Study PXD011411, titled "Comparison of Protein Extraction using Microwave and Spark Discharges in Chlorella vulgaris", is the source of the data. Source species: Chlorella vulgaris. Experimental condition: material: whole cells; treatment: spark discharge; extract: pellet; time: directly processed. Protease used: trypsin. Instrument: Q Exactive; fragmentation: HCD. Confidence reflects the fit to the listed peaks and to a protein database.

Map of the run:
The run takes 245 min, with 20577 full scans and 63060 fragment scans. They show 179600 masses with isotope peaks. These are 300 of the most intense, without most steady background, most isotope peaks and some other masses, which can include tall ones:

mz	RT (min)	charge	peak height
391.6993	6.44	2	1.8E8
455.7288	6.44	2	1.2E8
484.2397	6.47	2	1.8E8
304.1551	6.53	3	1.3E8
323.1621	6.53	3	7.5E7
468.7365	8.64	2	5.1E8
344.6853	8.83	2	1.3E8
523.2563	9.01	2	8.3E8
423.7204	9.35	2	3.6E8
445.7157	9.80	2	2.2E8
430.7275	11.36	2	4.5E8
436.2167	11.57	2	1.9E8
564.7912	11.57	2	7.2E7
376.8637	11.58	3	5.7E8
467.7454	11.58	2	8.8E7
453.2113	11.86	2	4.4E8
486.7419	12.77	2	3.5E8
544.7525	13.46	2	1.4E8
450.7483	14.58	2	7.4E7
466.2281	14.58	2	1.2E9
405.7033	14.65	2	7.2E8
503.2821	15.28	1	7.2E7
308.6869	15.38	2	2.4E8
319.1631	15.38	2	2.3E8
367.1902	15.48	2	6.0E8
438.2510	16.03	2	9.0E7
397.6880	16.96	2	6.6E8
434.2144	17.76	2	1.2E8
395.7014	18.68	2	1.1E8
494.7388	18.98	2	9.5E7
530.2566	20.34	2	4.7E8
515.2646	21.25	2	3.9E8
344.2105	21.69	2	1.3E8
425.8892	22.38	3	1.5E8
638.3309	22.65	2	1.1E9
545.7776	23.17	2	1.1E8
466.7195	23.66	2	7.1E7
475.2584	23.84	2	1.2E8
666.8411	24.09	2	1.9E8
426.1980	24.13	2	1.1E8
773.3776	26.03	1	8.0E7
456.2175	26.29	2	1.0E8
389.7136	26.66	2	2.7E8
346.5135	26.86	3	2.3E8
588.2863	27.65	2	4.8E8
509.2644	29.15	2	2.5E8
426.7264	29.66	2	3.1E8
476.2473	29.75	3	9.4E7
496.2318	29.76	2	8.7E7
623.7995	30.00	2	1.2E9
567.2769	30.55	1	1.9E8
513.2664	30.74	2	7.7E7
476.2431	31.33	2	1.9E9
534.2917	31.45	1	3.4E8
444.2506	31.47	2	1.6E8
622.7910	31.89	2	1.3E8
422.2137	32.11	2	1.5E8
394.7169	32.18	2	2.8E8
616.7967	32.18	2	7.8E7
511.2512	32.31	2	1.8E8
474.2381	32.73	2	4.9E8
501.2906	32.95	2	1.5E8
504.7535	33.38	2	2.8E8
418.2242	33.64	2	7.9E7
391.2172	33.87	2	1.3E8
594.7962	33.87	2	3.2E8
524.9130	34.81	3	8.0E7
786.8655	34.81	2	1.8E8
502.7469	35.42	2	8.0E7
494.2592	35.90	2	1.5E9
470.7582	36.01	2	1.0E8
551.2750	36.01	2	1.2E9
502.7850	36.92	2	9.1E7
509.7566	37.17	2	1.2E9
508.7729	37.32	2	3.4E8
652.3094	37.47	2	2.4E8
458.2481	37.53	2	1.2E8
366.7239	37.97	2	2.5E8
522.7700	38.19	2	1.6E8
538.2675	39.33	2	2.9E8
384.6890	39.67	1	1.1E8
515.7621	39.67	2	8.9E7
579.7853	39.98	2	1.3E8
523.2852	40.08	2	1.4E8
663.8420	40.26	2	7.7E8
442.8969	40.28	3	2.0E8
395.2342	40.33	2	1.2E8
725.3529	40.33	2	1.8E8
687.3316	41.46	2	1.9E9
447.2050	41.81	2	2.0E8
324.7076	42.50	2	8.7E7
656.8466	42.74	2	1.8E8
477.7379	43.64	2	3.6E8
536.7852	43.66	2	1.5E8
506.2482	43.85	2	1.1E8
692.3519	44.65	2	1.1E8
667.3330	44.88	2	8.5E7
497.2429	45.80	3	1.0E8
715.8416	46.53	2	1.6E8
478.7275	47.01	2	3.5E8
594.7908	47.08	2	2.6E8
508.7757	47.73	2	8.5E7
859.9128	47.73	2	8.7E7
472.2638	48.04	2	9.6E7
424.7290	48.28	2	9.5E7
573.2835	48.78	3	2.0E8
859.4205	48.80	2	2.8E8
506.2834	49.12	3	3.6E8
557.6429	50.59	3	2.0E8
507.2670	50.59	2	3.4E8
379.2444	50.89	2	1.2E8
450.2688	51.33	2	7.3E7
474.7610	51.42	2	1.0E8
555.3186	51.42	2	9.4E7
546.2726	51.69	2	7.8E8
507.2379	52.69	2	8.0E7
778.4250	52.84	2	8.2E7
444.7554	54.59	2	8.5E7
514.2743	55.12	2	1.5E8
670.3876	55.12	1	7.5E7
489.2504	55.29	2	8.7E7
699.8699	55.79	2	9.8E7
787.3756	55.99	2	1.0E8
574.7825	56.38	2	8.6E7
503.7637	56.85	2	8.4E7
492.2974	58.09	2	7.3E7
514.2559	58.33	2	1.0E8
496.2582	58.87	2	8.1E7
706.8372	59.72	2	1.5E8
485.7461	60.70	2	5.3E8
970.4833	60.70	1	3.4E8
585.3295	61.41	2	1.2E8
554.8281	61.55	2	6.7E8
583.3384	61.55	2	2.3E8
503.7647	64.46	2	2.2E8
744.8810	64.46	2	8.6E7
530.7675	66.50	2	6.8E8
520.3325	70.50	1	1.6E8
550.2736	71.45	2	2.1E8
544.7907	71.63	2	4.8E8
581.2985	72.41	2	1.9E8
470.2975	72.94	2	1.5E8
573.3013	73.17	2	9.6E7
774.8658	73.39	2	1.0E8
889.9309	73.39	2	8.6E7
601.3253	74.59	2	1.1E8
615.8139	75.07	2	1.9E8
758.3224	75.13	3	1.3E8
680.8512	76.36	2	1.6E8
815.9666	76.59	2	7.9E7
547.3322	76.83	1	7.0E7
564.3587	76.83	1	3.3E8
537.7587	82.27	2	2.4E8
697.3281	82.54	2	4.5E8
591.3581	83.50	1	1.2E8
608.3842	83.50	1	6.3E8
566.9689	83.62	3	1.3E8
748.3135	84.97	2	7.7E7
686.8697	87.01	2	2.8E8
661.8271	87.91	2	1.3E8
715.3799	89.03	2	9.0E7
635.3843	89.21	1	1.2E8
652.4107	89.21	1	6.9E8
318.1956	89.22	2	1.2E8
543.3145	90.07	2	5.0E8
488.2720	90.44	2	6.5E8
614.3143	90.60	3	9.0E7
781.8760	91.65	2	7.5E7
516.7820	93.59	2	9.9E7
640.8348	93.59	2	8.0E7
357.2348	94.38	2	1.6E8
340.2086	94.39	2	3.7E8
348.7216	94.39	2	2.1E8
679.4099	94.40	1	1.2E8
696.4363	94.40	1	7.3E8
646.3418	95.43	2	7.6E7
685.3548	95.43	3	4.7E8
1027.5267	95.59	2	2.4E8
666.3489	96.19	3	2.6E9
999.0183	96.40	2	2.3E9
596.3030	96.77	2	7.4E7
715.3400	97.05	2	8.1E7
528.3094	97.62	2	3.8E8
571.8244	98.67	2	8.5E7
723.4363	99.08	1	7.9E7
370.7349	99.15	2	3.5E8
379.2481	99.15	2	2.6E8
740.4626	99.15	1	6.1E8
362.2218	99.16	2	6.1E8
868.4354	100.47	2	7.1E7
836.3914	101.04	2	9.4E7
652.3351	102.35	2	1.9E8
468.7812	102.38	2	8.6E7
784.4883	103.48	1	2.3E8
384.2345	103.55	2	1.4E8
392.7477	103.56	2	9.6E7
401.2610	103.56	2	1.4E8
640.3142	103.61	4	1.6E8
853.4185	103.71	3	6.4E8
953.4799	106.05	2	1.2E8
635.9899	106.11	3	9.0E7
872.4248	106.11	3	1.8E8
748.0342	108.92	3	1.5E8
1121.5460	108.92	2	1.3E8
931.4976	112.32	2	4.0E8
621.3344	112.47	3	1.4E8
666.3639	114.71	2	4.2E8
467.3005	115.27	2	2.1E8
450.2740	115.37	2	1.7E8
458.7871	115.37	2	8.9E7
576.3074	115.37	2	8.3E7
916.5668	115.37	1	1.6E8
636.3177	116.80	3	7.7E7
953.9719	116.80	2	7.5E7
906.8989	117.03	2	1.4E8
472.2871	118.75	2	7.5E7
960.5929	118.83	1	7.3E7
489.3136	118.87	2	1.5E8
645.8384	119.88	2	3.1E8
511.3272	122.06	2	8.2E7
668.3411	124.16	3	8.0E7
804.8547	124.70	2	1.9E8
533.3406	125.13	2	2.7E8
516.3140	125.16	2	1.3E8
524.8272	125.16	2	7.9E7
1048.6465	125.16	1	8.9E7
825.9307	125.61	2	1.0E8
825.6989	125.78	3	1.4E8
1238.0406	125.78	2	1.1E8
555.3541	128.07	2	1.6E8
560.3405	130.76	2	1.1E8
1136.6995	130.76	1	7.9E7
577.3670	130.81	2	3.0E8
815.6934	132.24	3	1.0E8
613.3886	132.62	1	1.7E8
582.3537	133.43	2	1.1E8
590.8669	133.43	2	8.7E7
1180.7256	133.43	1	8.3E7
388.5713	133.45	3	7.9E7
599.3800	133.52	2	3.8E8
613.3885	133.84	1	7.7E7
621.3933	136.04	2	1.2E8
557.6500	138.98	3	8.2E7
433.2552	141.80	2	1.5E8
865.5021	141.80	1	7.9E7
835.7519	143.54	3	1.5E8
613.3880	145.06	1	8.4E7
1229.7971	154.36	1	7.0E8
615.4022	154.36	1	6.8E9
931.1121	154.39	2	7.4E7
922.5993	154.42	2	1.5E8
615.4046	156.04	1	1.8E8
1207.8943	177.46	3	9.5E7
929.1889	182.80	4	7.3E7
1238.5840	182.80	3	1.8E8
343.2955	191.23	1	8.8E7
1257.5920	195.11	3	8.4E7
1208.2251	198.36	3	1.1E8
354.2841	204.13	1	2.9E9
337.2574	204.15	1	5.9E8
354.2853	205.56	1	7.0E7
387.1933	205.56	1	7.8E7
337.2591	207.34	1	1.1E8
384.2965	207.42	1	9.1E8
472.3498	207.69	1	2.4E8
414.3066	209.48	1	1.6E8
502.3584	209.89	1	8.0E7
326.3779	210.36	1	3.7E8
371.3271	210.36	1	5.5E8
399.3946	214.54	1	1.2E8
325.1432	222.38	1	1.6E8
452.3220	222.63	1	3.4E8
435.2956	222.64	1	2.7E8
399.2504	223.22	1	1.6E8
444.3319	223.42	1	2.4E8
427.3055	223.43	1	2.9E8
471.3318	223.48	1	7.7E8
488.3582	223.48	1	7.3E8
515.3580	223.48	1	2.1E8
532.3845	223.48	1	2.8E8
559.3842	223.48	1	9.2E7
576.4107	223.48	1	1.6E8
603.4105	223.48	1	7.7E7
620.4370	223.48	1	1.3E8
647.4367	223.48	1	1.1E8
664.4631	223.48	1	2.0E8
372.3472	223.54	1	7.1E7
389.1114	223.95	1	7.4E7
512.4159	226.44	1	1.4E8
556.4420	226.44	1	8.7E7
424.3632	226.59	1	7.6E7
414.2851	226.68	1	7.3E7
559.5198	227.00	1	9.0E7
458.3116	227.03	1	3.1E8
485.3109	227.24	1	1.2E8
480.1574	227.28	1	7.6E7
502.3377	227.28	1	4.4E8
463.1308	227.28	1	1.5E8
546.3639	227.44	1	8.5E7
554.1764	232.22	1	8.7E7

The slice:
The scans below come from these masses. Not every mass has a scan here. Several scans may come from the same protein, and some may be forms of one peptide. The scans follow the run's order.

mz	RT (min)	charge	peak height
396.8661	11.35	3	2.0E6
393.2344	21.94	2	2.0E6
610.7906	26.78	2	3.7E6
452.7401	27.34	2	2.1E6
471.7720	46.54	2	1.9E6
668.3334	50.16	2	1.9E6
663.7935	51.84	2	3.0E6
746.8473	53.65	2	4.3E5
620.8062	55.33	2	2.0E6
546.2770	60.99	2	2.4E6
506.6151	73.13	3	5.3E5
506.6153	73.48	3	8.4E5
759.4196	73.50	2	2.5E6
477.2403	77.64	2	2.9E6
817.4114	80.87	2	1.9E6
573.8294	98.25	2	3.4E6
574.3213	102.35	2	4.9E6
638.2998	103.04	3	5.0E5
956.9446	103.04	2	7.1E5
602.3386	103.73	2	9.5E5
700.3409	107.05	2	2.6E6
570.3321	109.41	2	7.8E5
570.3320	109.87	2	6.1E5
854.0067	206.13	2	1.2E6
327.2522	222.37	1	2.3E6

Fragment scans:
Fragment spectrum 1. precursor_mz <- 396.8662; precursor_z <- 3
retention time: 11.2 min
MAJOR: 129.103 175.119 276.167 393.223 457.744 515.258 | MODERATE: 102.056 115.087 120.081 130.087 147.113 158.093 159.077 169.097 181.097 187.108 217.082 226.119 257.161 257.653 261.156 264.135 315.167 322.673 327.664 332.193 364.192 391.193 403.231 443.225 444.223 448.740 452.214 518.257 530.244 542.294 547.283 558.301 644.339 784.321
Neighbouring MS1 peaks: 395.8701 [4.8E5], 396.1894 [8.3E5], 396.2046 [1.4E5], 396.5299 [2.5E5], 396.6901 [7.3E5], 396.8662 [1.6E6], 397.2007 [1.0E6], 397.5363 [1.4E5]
Likeliest peptide: KGDNERPDTR selected as M+1 (prob. 0.99)
From: Uncharacterized protein (D9Q98_005484, A0A9D4TM62)
Marked peaks:
imm. E 102.056
y(1)-NH3 158.093
b(2)-NH3 169.097
y(1) 175.119
y(2) 276.167
y(5)^2+ 322.673
y(3) 391.193
y(7)^2+ 444.223
y(9)^2+ 530.244

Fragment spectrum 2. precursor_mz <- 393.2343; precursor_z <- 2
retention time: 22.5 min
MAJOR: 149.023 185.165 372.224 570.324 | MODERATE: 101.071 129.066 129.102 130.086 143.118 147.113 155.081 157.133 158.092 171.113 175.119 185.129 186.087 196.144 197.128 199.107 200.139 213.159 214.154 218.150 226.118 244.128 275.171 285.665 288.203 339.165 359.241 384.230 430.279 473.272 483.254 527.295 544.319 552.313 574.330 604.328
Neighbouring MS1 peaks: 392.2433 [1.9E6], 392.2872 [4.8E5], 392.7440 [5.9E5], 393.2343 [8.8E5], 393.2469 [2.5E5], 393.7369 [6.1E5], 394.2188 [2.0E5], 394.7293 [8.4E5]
Likeliest peptide: QINAAIR (prob. 0.99)
From: Uncharacterized protein (D9Q98_001893, A0A9D4TV66)
Marked peaks:
a(1) 101.071
y(1)-NH3 158.092
y(1) 175.119
a(2) 214.154
y(2) 288.203
b(3)-NH3 339.165
y(3) 359.241
prec-H2O^2+ 384.230
y(4) 430.279
y(5)-NH3 527.295
y(5) 544.319

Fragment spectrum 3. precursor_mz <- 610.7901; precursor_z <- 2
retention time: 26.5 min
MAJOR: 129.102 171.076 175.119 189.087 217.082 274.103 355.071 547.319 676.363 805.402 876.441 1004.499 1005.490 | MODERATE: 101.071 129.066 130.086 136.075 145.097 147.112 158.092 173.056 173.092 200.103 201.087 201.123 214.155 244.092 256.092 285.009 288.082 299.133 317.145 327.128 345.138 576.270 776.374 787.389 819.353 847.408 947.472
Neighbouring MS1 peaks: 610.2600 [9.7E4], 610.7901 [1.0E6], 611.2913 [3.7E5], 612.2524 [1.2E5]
Likeliest peptide: TDGAAEEGTTLR (prob. 0.99)
From: Uncharacterized protein (D9Q98_005484, A0A9D4TM62)
Marked peaks:
GA-CO internal 101.071
GA internal 129.066
y(1)-NH3 158.092
DG internal 173.056
AE-CO internal 173.092
y(1) 175.119
a(2) 189.087
GAA internal 200.103
AE internal 201.087
b(2) 217.082
DGA internal 244.092
b(3)-H2O 256.092
b(3) 274.103
a(4) 317.145
b(4)-H2O 327.128
b(4) 345.138
y(5) 547.319
y(6) 676.363
y(7)-H2O 787.389
y(7) 805.402
y(8) 876.441
y(9) 947.472
y(10) 1004.499

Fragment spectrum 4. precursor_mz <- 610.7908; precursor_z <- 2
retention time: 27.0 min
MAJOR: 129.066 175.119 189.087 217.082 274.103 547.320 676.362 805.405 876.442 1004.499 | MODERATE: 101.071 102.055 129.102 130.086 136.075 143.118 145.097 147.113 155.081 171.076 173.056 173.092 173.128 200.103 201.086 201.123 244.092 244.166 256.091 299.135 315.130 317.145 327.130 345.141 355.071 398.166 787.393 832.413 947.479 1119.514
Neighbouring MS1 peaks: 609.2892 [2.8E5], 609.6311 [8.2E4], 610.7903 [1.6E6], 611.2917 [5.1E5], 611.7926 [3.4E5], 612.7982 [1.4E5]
Same precursor as scan 3. The peaks in common include scan 3's b(4), y(1), y(5), y(6), y(7), y(8), y(9) and y(10).
Likeliest peptide: TDGAAEEGTTLR (prob. 0.99)
From: Uncharacterized protein (D9Q98_005484, A0A9D4TM62)
Marked peaks:
GA-CO internal 101.071
imm. E 102.055
GA internal 129.066
DG internal 173.056
AE-CO internal 173.092
y(1) 175.119
a(2) 189.087
GAA internal 200.103
AE internal 201.086
b(2) 217.082
DGA internal 244.092
b(3)-H2O 256.091
b(3) 274.103
DGAA internal 315.130
a(4) 317.145
b(4)-H2O 327.130
b(4) 345.141
b(5)-H2O 398.166
y(5) 547.320
y(6) 676.362
y(7)-H2O 787.393
y(7) 805.405
y(8) 876.442
y(9) 947.479
y(10) 1004.499

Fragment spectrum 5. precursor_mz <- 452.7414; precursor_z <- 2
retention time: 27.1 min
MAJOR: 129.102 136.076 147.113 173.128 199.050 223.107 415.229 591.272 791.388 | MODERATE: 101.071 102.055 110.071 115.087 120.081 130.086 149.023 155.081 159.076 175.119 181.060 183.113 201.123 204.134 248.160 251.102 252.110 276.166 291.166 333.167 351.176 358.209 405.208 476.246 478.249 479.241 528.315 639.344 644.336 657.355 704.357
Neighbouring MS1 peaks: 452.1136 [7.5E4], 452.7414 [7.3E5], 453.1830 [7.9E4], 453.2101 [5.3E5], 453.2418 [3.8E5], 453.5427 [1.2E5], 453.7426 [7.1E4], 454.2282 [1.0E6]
Likeliest peptide: ISIDAGGSGK (prob. 0.99)
From: RRM domain-containing protein (D9Q98_001302, A0A9D4TZV7)
Marked peaks:
y(1)-H2O 129.102
y(1)-NH3 130.086
y(1) 147.113
a(2) 173.128
b(2)-H2O 183.113
b(2) 201.123
y(2) 204.134
y(3) 291.166
y(5) 405.208
y(6) 476.246
y(7) 591.272
y(8) 704.357
y(9) 791.388

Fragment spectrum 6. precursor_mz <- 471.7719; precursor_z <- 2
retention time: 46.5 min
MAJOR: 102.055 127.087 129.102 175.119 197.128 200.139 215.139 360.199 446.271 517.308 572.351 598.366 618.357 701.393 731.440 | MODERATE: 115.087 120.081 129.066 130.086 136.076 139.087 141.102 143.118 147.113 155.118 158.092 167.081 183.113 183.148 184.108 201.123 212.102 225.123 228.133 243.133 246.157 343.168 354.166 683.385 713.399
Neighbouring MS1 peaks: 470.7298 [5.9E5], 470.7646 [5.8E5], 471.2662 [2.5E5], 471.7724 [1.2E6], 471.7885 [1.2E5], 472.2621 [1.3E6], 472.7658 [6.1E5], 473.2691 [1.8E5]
Likeliest peptide: (cam)-GPLTAGLTR (prob. 0.65)
From: Uncharacterized protein (D9Q98_005517, A0A9D4TMC9), if the peptide is right
Marked peaks:
y(1)-NH3 158.092
y(1) 175.119
a(2) 184.108
b(2) 212.102
y(4) 446.271
y(5) 517.308
y(6) 618.357
y(7) 731.440

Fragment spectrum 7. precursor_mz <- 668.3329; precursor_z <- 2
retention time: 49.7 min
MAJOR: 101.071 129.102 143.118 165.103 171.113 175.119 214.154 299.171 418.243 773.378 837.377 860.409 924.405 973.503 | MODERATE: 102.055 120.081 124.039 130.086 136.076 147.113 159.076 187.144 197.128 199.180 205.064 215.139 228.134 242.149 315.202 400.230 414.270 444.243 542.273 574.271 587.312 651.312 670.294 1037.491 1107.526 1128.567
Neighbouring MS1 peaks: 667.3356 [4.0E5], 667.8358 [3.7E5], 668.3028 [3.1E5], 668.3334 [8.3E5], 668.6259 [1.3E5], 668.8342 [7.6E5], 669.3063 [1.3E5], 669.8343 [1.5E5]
Likeliest peptide: AVQLSGETM(ox)LDR (prob. 0.99)
From: RRM domain-containing protein (D9Q98_001302, A0A9D4TZV7)
Marked peaks:
imm. Q 101.071
imm. E 102.055
a(2) 143.118
b(2) 171.113
y(1) 175.119
b(3) 299.171
y(10)-H2O^2+ 574.271
y(5)-CH4SO 587.312
y(5) 651.312
y(7)-CH4SO 773.378
y(7) 837.377
y(8)-CH4SO 860.409
y(8) 924.405
y(9) 1037.491

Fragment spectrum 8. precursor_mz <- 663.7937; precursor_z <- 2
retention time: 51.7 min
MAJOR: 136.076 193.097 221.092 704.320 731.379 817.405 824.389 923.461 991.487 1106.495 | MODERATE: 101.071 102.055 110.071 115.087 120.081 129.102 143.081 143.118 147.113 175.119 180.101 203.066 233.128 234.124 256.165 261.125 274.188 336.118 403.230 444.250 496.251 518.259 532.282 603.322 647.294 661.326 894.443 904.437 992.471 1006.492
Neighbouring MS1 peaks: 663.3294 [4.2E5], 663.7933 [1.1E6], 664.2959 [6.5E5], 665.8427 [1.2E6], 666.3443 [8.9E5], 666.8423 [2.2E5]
Likeliest peptide: GYDSSLGEDEVR (prob. 0.99)
From: RRM domain-containing protein (D9Q98_001302, A0A9D4TZV7)
Marked peaks:
imm. E 102.055
imm. Y 136.076
y(1) 175.119
a(2) 193.097
DS internal 203.066
b(2) 221.092
y(2) 274.188
b(3) 336.118
y(3) 403.230
y(4) 518.259
y(5) 647.294
y(6) 704.320
y(7) 817.405
y(8) 904.437
y(10) 1106.495

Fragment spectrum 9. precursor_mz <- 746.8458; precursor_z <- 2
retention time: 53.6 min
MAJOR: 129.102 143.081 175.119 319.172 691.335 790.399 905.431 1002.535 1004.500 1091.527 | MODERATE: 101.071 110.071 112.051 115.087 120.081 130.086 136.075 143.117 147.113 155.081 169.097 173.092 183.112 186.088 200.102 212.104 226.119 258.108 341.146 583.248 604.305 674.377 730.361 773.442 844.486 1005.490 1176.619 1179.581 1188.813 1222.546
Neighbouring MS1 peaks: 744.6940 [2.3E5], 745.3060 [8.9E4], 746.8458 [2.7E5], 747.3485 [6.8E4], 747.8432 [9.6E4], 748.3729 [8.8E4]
Likeliest peptide: AADGSSVDVSAVN(deam)GSR (prob. 0.98)
From: RRM domain-containing protein (D9Q98_001302, A0A9D4TZV7)
Marked peaks:
a(2) 115.087
b(2) 143.081
y(1) 175.119
b(3) 258.108
y(3) 319.172
y(6) 604.305
y(7) 691.335
y(8) 790.399
y(9) 905.431
y(10) 1004.500
y(11) 1091.527

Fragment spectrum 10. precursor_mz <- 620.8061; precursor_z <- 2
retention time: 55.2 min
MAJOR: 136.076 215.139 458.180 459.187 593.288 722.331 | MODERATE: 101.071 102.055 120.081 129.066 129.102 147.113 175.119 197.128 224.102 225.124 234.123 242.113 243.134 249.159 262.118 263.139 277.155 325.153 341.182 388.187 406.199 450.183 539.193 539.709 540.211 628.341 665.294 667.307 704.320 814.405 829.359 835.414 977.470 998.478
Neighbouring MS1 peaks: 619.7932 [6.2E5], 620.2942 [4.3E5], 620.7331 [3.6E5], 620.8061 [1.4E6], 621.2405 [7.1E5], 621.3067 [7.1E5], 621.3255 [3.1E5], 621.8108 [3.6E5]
Likeliest peptide: ELYIESTTER (prob. 0.99)
From: RRM domain-containing protein (D9Q98_001302, A0A9D4TZV7)
Marked peaks:
a(1) 102.055
imm. Y 136.076
y(1) 175.119
a(2) 215.139
b(2)-H2O 225.124
b(2) 243.134
LY-CO internal 249.159
LY internal 277.155
b(3)-H2O 388.187
b(3) 406.199
y(5) 593.288
y(6)-H2O 704.320
y(6) 722.331
y(7) 835.414
y(8) 998.478

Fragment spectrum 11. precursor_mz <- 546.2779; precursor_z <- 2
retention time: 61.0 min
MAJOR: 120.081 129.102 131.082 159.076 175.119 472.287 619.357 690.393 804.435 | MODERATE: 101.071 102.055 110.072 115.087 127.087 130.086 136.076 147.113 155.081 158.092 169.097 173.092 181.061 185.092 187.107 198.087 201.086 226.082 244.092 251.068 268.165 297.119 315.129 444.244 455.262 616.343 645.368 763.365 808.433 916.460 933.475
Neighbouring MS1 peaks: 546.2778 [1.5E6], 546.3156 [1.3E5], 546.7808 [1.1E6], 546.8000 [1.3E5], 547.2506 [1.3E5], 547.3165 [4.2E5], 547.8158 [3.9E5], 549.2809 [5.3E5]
Likeliest peptide: SAENAFPSLR (prob. 0.99)
From: Uncharacterized protein (D9Q98_005517, A0A9D4TMC9)
Marked peaks:
imm. E 102.055
imm. F 120.081
a(2) 131.082
y(1)-NH3 158.092
b(2) 159.076
AE-CO internal 173.092
y(1) 175.119
PS internal 185.092
AE internal 201.086
EN-H2O internal 226.082
EN internal 244.092
AEN-H2O internal 297.119
AEN internal 315.129
y(4)-NH3 455.262
y(4) 472.287
y(5) 619.357
y(6) 690.393
y(7) 804.435
y(8)-NH3 916.460
y(8) 933.475

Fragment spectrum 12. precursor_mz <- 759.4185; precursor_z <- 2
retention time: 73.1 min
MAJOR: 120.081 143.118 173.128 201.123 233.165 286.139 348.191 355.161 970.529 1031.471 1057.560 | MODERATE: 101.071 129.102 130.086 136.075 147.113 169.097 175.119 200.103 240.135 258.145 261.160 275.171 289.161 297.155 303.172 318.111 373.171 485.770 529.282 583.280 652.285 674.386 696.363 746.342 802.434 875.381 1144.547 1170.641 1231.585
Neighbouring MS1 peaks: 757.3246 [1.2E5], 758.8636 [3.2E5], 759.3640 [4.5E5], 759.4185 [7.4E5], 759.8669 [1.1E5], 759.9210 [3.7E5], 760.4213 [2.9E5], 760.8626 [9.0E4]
Likeliest peptide: SIFISPAQSAQIQK (prob. 0.99)
From: Uncharacterized protein (D9Q98_001893, A0A9D4TV66)
Marked peaks:
imm. Q 101.071
imm. F 120.081
y(1)-H2O 129.102
y(1)-NH3 130.086
y(1) 147.113
PA internal 169.097
a(2) 173.128
AQ internal 200.103
b(2) 201.123
IF-CO internal 233.165
y(2)-NH3 258.145
IF internal 261.160
y(2) 275.171
PAQ internal 297.155
b(3) 348.191
y(9)^2+ 485.770
y(10)^2+ 529.282
PAQSAQ internal 583.280
y(6) 674.386
y(7) 802.434
y(9) 970.529
y(10) 1057.560
y(11) 1170.641

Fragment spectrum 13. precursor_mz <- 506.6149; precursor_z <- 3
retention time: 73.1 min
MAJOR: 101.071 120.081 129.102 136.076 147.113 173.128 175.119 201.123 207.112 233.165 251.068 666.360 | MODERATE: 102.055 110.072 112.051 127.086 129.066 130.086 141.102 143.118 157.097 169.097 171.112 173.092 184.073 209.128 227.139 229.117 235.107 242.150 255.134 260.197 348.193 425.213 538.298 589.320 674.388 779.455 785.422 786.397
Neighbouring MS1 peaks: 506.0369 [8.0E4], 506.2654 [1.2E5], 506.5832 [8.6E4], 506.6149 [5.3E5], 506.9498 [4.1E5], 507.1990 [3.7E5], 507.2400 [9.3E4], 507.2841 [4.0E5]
The same neutral mass as scan 12, at another charge and at about the same time. The peaks in common include scan 12's b(2), b(3), y(1) and y(6).
Likeliest peptide: SIFISPAQSAQIQK (prob. 0.90)
From: Uncharacterized protein (D9Q98_001893, A0A9D4TV66)
Marked peaks:
imm. Q 101.071
imm. F 120.081
y(1)-H2O 129.102
y(1)-NH3 130.086
y(1) 147.113
a(2) 173.128
b(2) 201.123
b(3) 348.193
y(6) 674.388
y(7)-NH3 785.422

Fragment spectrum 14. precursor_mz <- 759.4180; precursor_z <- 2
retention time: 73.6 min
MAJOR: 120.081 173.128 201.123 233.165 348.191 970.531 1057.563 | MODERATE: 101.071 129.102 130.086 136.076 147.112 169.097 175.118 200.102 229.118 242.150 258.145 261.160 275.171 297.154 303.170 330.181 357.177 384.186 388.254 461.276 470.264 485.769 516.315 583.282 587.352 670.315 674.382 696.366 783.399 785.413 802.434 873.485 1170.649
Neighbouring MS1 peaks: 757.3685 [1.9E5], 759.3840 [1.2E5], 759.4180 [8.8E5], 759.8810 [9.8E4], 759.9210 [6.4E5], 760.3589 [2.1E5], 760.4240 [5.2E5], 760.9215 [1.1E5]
The same precursor as scan 12. Recurring here: that scan's y(1), y(2), y(6), y(7), y(9), y(9)^2+, y(10) and y(11).
Likeliest peptide: SIFISPAQSAQIQK (prob. 0.99)
From: Uncharacterized protein (D9Q98_001893, A0A9D4TV66)
Marked peaks:
imm. Q 101.071
imm. F 120.081
y(1)-H2O 129.102
y(1)-NH3 130.086
y(1) 147.112
PA internal 169.097
a(2) 173.128
AQ internal 200.102
b(2) 201.123
IF-CO internal 233.165
QI internal 242.150
y(2)-NH3 258.145
IF internal 261.160
y(2) 275.171
PAQ internal 297.154
b(3)-H2O 330.181
b(3) 348.191
SPAQ internal 384.186
y(3) 388.254
b(4) 461.276
y(9)^2+ 485.769
y(4) 516.315
PAQSAQ internal 583.282
y(5) 587.352
y(6) 674.382
y(7)-NH3 785.413
y(7) 802.434
y(8) 873.485
y(9) 970.531
y(10) 1057.563
y(11) 1170.649

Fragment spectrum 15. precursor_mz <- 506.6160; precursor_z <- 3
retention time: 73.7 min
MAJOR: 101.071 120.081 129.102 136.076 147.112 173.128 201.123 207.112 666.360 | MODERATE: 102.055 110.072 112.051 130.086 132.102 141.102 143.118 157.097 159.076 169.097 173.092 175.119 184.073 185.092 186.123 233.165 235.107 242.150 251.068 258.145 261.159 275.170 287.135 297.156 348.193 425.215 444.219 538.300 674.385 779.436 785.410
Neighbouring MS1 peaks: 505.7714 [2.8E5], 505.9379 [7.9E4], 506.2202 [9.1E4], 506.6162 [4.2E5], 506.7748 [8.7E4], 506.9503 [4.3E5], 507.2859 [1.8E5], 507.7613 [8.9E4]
The same precursor as scan 13. Recurring here: that scan's b(2), b(3), y(1) and y(6).
Likeliest peptide: SIFISPAQSAQIQK (prob. 0.90)
From: Uncharacterized protein (D9Q98_001893, A0A9D4TV66)
Marked peaks:
imm. Q 101.071
imm. F 120.081
y(1)-H2O 129.102
y(1)-NH3 130.086
y(1) 147.112
a(2) 173.128
b(2) 201.123
y(2)-NH3 258.145
y(2) 275.170
AQS internal 287.135
PAQ internal 297.156
b(3) 348.193
y(6) 674.385
y(7)-NH3 785.410

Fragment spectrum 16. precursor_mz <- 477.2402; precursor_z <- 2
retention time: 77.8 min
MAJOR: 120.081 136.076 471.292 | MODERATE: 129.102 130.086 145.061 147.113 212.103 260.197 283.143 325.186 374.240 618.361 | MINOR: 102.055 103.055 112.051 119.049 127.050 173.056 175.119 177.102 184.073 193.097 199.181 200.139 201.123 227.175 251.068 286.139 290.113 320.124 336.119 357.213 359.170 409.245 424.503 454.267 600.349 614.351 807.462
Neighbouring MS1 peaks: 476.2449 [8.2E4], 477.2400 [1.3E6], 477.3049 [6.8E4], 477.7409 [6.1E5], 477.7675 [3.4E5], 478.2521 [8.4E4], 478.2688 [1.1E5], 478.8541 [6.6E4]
Likeliest peptide: DGYFPNLK (prob. 0.99)
From: Uncharacterized protein (D9Q98_005517, A0A9D4TMC9)
Marked peaks:
imm. F 120.081
y(1)-H2O 129.102
y(1)-NH3 130.086
imm. Y 136.076
a(2) 145.061
y(1) 147.113
b(2) 173.056
PN internal 212.103
y(2) 260.197
PNL internal 325.186
b(3) 336.119
y(3)-NH3 357.213
FPN internal 359.170
y(3) 374.240
y(4)-NH3 454.267
y(4) 471.292
y(5) 618.361

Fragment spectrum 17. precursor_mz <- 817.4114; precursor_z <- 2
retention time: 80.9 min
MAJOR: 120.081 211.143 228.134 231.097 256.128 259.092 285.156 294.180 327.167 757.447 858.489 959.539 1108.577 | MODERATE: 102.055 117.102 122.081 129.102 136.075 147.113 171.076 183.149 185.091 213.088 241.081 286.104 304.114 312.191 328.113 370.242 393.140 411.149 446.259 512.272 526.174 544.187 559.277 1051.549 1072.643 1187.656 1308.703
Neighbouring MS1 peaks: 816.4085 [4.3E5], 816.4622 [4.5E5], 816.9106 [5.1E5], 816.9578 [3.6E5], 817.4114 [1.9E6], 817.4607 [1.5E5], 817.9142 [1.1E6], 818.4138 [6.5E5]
Likeliest peptide: VQGIVSEVNM(ox)PWEK selected as M+2 (prob. 0.35)
From: Uncharacterized protein (D9Q98_001893, A0A9D4TV66), if the peptide is right
Marked peaks:
imm. E 102.055
y(1)-H2O 129.102
y(1) 147.113
b(2) 228.134
b(3) 285.156
y(4) 559.277

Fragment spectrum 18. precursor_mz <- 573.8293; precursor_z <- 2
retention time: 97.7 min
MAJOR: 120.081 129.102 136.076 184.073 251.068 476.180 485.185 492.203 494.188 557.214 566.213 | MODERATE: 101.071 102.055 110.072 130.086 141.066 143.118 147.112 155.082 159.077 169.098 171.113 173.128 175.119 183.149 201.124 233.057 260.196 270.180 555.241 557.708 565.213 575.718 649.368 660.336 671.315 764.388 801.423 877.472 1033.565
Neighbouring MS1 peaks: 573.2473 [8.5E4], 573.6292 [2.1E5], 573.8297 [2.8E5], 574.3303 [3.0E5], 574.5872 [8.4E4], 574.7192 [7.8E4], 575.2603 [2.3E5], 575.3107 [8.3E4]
Likeliest peptide: IGVLDANGFIK (prob. 0.99)
From: Uncharacterized protein (D9Q98_001893, A0A9D4TV66)
Marked peaks:
imm. F 120.081
y(1)-H2O 129.102
y(1)-NH3 130.086
a(2) 143.118
y(1) 147.112
b(2) 171.113
y(2) 260.196
b(3) 270.180
y(6) 649.368
y(7) 764.388
y(8) 877.472
y(10) 1033.565

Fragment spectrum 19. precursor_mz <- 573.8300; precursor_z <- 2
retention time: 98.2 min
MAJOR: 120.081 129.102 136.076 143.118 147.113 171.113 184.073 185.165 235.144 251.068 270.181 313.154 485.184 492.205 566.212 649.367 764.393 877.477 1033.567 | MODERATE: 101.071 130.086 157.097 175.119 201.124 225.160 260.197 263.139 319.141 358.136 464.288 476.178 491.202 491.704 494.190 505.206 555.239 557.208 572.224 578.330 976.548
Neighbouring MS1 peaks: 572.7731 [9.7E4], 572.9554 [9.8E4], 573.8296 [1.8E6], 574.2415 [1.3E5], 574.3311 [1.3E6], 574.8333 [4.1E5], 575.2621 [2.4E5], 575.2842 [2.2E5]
The same precursor as scan 18. Shared peaks include scan 18's b(2), b(3), y(1), y(2), y(6), y(7), y(8) and y(10).
Likeliest peptide: IGVLDANGFIK (prob. 0.99)
From: Uncharacterized protein (D9Q98_001893, A0A9D4TV66)
Marked peaks:
imm. F 120.081
y(1)-H2O 129.102
y(1)-NH3 130.086
a(2) 143.118
y(1) 147.113
GV internal 157.097
b(2) 171.113
y(2) 260.197
b(3) 270.181
NGF internal 319.141
DANG internal 358.136
y(4) 464.288
y(5) 578.330
y(6) 649.367
y(7) 764.393
y(8) 877.477
y(9) 976.548
y(10) 1033.567

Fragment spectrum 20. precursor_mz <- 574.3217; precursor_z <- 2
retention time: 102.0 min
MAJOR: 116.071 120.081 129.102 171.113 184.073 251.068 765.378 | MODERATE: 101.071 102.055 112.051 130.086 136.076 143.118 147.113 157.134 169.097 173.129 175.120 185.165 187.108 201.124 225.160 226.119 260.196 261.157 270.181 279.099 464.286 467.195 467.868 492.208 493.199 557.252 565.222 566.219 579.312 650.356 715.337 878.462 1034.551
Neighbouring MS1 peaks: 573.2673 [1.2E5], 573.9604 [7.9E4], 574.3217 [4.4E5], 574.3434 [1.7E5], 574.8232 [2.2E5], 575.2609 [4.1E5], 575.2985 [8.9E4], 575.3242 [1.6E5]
Compared with scan 19, the neutral mass is about 0.98 Da heavier. The peaks in common include that scan's b(2), b(3), y(1), y(2) and y(4). Moved by the same mass: scan 19's y(5) to 579.312, y(6) to 650.356, y(7) to 765.378, y(8) to 878.462, y(10) to 1034.551.
Likeliest peptide: IGVLDAN(deam)GFIK (prob. 0.99)
From: Uncharacterized protein (D9Q98_001893, A0A9D4TV66)
Marked peaks:
imm. F 120.081
y(1)-H2O 129.102
y(1)-NH3 130.086
a(2) 143.118
y(1) 147.113
b(2) 171.113
y(2) 260.196
b(3) 270.181
y(4) 464.286
y(5) 579.312
y(6) 650.356
y(7) 765.378
y(8) 878.462
y(10) 1034.551

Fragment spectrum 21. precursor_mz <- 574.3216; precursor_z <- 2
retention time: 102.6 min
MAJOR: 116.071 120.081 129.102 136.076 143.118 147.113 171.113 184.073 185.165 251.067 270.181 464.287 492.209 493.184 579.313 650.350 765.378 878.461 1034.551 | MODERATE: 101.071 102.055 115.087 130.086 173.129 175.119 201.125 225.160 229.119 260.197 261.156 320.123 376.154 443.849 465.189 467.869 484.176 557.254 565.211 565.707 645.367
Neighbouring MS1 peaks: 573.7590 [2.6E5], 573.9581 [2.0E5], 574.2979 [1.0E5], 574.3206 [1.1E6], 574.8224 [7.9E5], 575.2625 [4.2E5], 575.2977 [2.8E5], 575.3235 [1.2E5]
Same precursor as scan 20. Shared peaks include scan 20's y(1), y(2), y(4), y(5), y(6), y(7), y(8) and y(10).
Likeliest peptide: IGVLDAN(deam)GFIK (prob. 0.99)
From: Uncharacterized protein (D9Q98_001893, A0A9D4TV66)
Marked peaks:
imm. F 120.081
y(1)-H2O 129.102
y(1)-NH3 130.086
a(2) 143.118
y(1) 147.113
b(2) 171.113
LD-CO internal 201.125
LD internal 229.119
y(2) 260.197
b(3) 270.181
N(deam)GF internal 320.123
y(4) 464.287
y(5) 579.313
y(6) 650.350
y(7) 765.378
y(8) 878.461
y(10) 1034.551

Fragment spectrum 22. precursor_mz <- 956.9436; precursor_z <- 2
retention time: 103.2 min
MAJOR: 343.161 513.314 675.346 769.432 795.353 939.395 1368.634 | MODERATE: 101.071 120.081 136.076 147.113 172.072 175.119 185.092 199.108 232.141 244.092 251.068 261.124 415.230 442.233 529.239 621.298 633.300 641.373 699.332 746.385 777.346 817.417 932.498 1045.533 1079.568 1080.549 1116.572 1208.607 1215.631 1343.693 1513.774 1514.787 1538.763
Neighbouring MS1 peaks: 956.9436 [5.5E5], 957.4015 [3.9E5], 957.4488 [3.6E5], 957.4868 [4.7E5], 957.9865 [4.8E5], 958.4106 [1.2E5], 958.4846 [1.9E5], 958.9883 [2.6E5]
Likeliest peptide: DSATGLC(cam)EFYGAQPLAGR (prob. 0.99)
From: Uncharacterized protein (D9Q98_005517, A0A9D4TMC9)
Marked peaks:
imm. Q 101.071
imm. F 120.081
imm. Y 136.076
y(1) 175.119
y(2) 232.141
y(5) 513.314
y(6) 641.373
y(8) 769.432
y(9) 932.498
y(10) 1079.568
y(11) 1208.607
y(12) 1368.634

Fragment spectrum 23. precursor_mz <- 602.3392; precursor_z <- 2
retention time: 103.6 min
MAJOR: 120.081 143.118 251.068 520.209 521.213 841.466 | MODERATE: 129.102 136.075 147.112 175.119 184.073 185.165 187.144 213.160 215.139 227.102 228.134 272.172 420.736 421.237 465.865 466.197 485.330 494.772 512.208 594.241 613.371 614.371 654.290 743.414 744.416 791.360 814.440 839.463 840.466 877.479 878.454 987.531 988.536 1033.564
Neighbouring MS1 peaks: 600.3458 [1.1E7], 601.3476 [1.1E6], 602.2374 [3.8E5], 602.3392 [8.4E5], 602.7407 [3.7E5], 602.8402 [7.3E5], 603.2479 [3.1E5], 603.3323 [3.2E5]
Likeliest peptide: (cam)-IGVLDANGFIK (prob. 0.35)
From: Uncharacterized protein (D9Q98_001893, A0A9D4TV66), if the peptide is right
Marked peaks:
imm. F 120.081
y(1)-H2O 129.102
a(1) 143.118
y(1) 147.112
b(2) 228.134
y(8) 877.479
y(10) 1033.564

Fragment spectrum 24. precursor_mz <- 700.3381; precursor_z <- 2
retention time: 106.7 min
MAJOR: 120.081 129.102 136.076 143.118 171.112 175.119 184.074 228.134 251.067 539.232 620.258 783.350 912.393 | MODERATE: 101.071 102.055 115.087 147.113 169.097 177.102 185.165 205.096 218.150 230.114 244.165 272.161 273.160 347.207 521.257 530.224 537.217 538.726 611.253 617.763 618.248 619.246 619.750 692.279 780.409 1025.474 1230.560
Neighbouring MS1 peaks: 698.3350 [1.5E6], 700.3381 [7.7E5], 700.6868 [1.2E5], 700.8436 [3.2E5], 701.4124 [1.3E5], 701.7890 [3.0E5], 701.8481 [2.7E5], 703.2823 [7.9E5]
Likeliest peptide: GIGFIEFDSTDAK (prob. 0.99)
From: RRM domain-containing protein (D9Q98_001302, A0A9D4TZV7)
Marked peaks:
imm. E 102.055
imm. F 120.081
y(1)-H2O 129.102
a(2) 143.118
y(1) 147.113
b(2) 171.112
y(2) 218.150
b(3) 228.134
y(5) 521.257
y(7) 783.350
y(8) 912.393
y(9) 1025.474

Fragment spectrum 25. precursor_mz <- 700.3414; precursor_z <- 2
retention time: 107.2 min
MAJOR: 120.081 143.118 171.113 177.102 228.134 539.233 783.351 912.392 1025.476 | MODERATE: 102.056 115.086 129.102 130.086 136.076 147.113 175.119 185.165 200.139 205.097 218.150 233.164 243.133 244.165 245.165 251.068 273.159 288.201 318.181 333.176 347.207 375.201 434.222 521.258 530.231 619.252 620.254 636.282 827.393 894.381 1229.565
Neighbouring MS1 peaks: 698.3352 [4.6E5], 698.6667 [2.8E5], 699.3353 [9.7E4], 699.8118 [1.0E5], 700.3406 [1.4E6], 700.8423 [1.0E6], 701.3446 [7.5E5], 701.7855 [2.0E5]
Same precursor as scan 24. Shared peaks include scan 24's b(2), b(3), y(1), y(2), y(5), y(7), y(8) and y(9).
Likeliest peptide: GIGFIEFDSTDAK (prob. 0.99)
From: RRM domain-containing protein (D9Q98_001302, A0A9D4TZV7)
Marked peaks:
imm. E 102.056
imm. F 120.081
y(1)-H2O 129.102
y(1)-NH3 130.086
a(2) 143.118
y(1) 147.113
b(2) 171.113
GF-CO internal 177.102
a(3) 200.139
GF internal 205.097
y(2) 218.150
b(3) 228.134
IE internal 243.133
IGF internal 318.181
y(3) 333.176
a(4) 347.207
b(4) 375.201
y(4) 434.222
y(5) 521.258
y(6)-NH3 619.252
y(6) 636.282
y(7) 783.351
y(8)-H2O 894.381
y(8) 912.392
y(9) 1025.476
y(11) 1229.565

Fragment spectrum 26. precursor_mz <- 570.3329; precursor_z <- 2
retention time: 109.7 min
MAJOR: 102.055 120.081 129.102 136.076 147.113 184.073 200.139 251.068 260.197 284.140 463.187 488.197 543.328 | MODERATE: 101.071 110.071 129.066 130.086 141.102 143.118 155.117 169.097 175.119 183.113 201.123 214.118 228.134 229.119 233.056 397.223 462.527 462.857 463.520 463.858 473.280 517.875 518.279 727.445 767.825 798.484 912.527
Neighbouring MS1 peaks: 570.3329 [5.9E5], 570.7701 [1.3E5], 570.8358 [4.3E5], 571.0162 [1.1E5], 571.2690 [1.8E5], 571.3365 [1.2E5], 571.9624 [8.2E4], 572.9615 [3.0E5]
Likeliest peptide: NLNAALPWLK (prob. 0.99)
From: Uncharacterized protein (D9Q98_001893, A0A9D4TV66)
Marked peaks:
y(1)-H2O 129.102
y(1)-NH3 130.086
y(1) 147.113
a(2) 200.139
b(2) 228.134
y(2) 260.197
LPW internal 397.223
y(4) 543.328
y(6) 727.445
y(7) 798.484
y(8) 912.527

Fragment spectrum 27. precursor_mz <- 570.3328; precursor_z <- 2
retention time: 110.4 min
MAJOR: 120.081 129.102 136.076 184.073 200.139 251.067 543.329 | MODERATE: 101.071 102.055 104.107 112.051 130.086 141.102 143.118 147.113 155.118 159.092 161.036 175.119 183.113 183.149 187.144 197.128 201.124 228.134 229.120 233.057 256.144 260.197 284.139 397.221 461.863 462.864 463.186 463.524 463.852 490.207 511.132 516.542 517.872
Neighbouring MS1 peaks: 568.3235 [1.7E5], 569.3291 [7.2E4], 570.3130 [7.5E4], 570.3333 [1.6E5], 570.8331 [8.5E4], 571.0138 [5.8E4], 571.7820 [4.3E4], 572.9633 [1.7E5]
Same precursor as scan 26. Shared peaks include that scan's b(2), y(1), y(2) and y(4).
Likeliest peptide: NLNAALPWLK (prob. 0.90)
From: Uncharacterized protein (D9Q98_001893, A0A9D4TV66)
Marked peaks:
y(1)-H2O 129.102
y(1)-NH3 130.086
y(1) 147.113
imm. W 159.092
a(2) 200.139
b(2) 228.134
y(2) 260.197
LPW internal 397.221
y(4) 543.329

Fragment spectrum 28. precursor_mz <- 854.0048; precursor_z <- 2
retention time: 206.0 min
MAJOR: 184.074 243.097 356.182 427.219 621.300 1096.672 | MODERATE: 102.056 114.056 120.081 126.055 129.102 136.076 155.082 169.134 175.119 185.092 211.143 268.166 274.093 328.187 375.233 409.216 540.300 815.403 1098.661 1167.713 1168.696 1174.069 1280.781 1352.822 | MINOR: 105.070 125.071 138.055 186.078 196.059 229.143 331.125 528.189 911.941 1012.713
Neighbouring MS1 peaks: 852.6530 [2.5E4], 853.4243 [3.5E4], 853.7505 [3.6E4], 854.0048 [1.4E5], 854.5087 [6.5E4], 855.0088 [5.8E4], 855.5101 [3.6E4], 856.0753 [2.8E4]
Likeliest peptide: (ac)-AELALAPVALLIDSLR (prob. 0.95)
From: TOG domain-containing protein (D9Q98_002544, A0A9D4YYY0)
Marked peaks:
imm. E 102.056
b(1) 114.056
y(1) 175.119
b(2) 243.097
APV internal 268.166
a(3) 328.187
b(3) 356.182
y(3) 375.233
b(4) 427.219
b(5) 540.300
y(10) 1096.672
y(11) 1167.713
y(12) 1280.781

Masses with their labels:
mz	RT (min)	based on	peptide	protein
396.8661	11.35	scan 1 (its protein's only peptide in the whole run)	KGDNERPDTR selected as M+1	Uncharacterized protein (A0A9D4TM62) (rests on one peptide)
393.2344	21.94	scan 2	QINAAIR	Uncharacterized protein (A0A9D4TV66)
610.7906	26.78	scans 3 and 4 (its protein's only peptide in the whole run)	TDGAAEEGTTLR	Uncharacterized protein (A0A9D4TM62) (rests on one peptide)
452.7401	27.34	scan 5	ISIDAGGSGK	RRM domain-containing protein (A0A9D4TZV7)
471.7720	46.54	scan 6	(cam)-GPLTAGLTR (uncertain)	Uncharacterized protein (A0A9D4TMC9), if the peptide is right
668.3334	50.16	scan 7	AVQLSGETM(ox)LDR	RRM domain-containing protein (A0A9D4TZV7)
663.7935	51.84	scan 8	GYDSSLGEDEVR	RRM domain-containing protein (A0A9D4TZV7)
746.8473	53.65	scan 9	AADGSSVDVSAVN(deam)GSR	RRM domain-containing protein (A0A9D4TZV7)
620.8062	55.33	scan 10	ELYIESTTER	RRM domain-containing protein (A0A9D4TZV7)
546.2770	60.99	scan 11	SAENAFPSLR	Uncharacterized protein (A0A9D4TMC9)
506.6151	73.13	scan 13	SIFISPAQSAQIQK	Uncharacterized protein (A0A9D4TV66)
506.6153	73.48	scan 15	SIFISPAQSAQIQK	Uncharacterized protein (A0A9D4TV66)
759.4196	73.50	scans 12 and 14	SIFISPAQSAQIQK	Uncharacterized protein (A0A9D4TV66)
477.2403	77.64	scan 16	DGYFPNLK	Uncharacterized protein (A0A9D4TMC9)
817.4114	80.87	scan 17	VQGIVSEVNM(ox)PWEK selected as M+2 (only a guess)	Uncharacterized protein (A0A9D4TV66), if the peptide is right
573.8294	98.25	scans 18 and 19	IGVLDANGFIK	Uncharacterized protein (A0A9D4TV66)
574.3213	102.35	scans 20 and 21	IGVLDAN(deam)GFIK	Uncharacterized protein (A0A9D4TV66)
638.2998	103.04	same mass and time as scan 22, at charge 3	DSATGLC(cam)EFYGAQPLAGR	Uncharacterized protein (A0A9D4TMC9)
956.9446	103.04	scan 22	DSATGLC(cam)EFYGAQPLAGR	Uncharacterized protein (A0A9D4TMC9)
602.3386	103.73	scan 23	(cam)-IGVLDANGFIK (only a guess)	Uncharacterized protein (A0A9D4TV66), if the peptide is right
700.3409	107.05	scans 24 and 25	GIGFIEFDSTDAK	RRM domain-containing protein (A0A9D4TZV7)
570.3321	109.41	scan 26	NLNAALPWLK	Uncharacterized protein (A0A9D4TV66)
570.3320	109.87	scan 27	NLNAALPWLK	Uncharacterized protein (A0A9D4TV66)
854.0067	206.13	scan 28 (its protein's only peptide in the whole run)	(ac)-AELALAPVALLIDSLR	TOG domain-containing protein (A0A9D4YYY0) (rests on one peptide)
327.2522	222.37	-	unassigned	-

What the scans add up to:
- Scans 1, 3 and 4: 2 peptides of Uncharacterized protein (D9Q98_005484, A0A9D4TM62). These scans cover residues 46-57 and 75-84 of its 88 residues.
- Scans 2, 12, 13, 14, 15, 18, 19, 20, 21, 26 and 27: 4 peptides of Uncharacterized protein (D9Q98_001893, A0A9D4TV66). These scans cover residues 291-297, 325-338, 343-353 and 365-374 of its 447 residues. Scans 17 and 23 may belong here too.
- Scans 5, 7, 8, 9, 10, 24 and 25: 6 peptides of RRM domain-containing protein (D9Q98_001302, A0A9D4TZV7). These scans cover residues 233-248, 305-326, 348-359, 388-400 and 493-502 of its 508 residues.
- Scans 11, 16 and 22: 3 peptides of Uncharacterized protein (D9Q98_005517, A0A9D4TMC9). These scans cover residues 21-38, 124-133 and 180-187 of its 291 residues. Scan 6 may belong here too.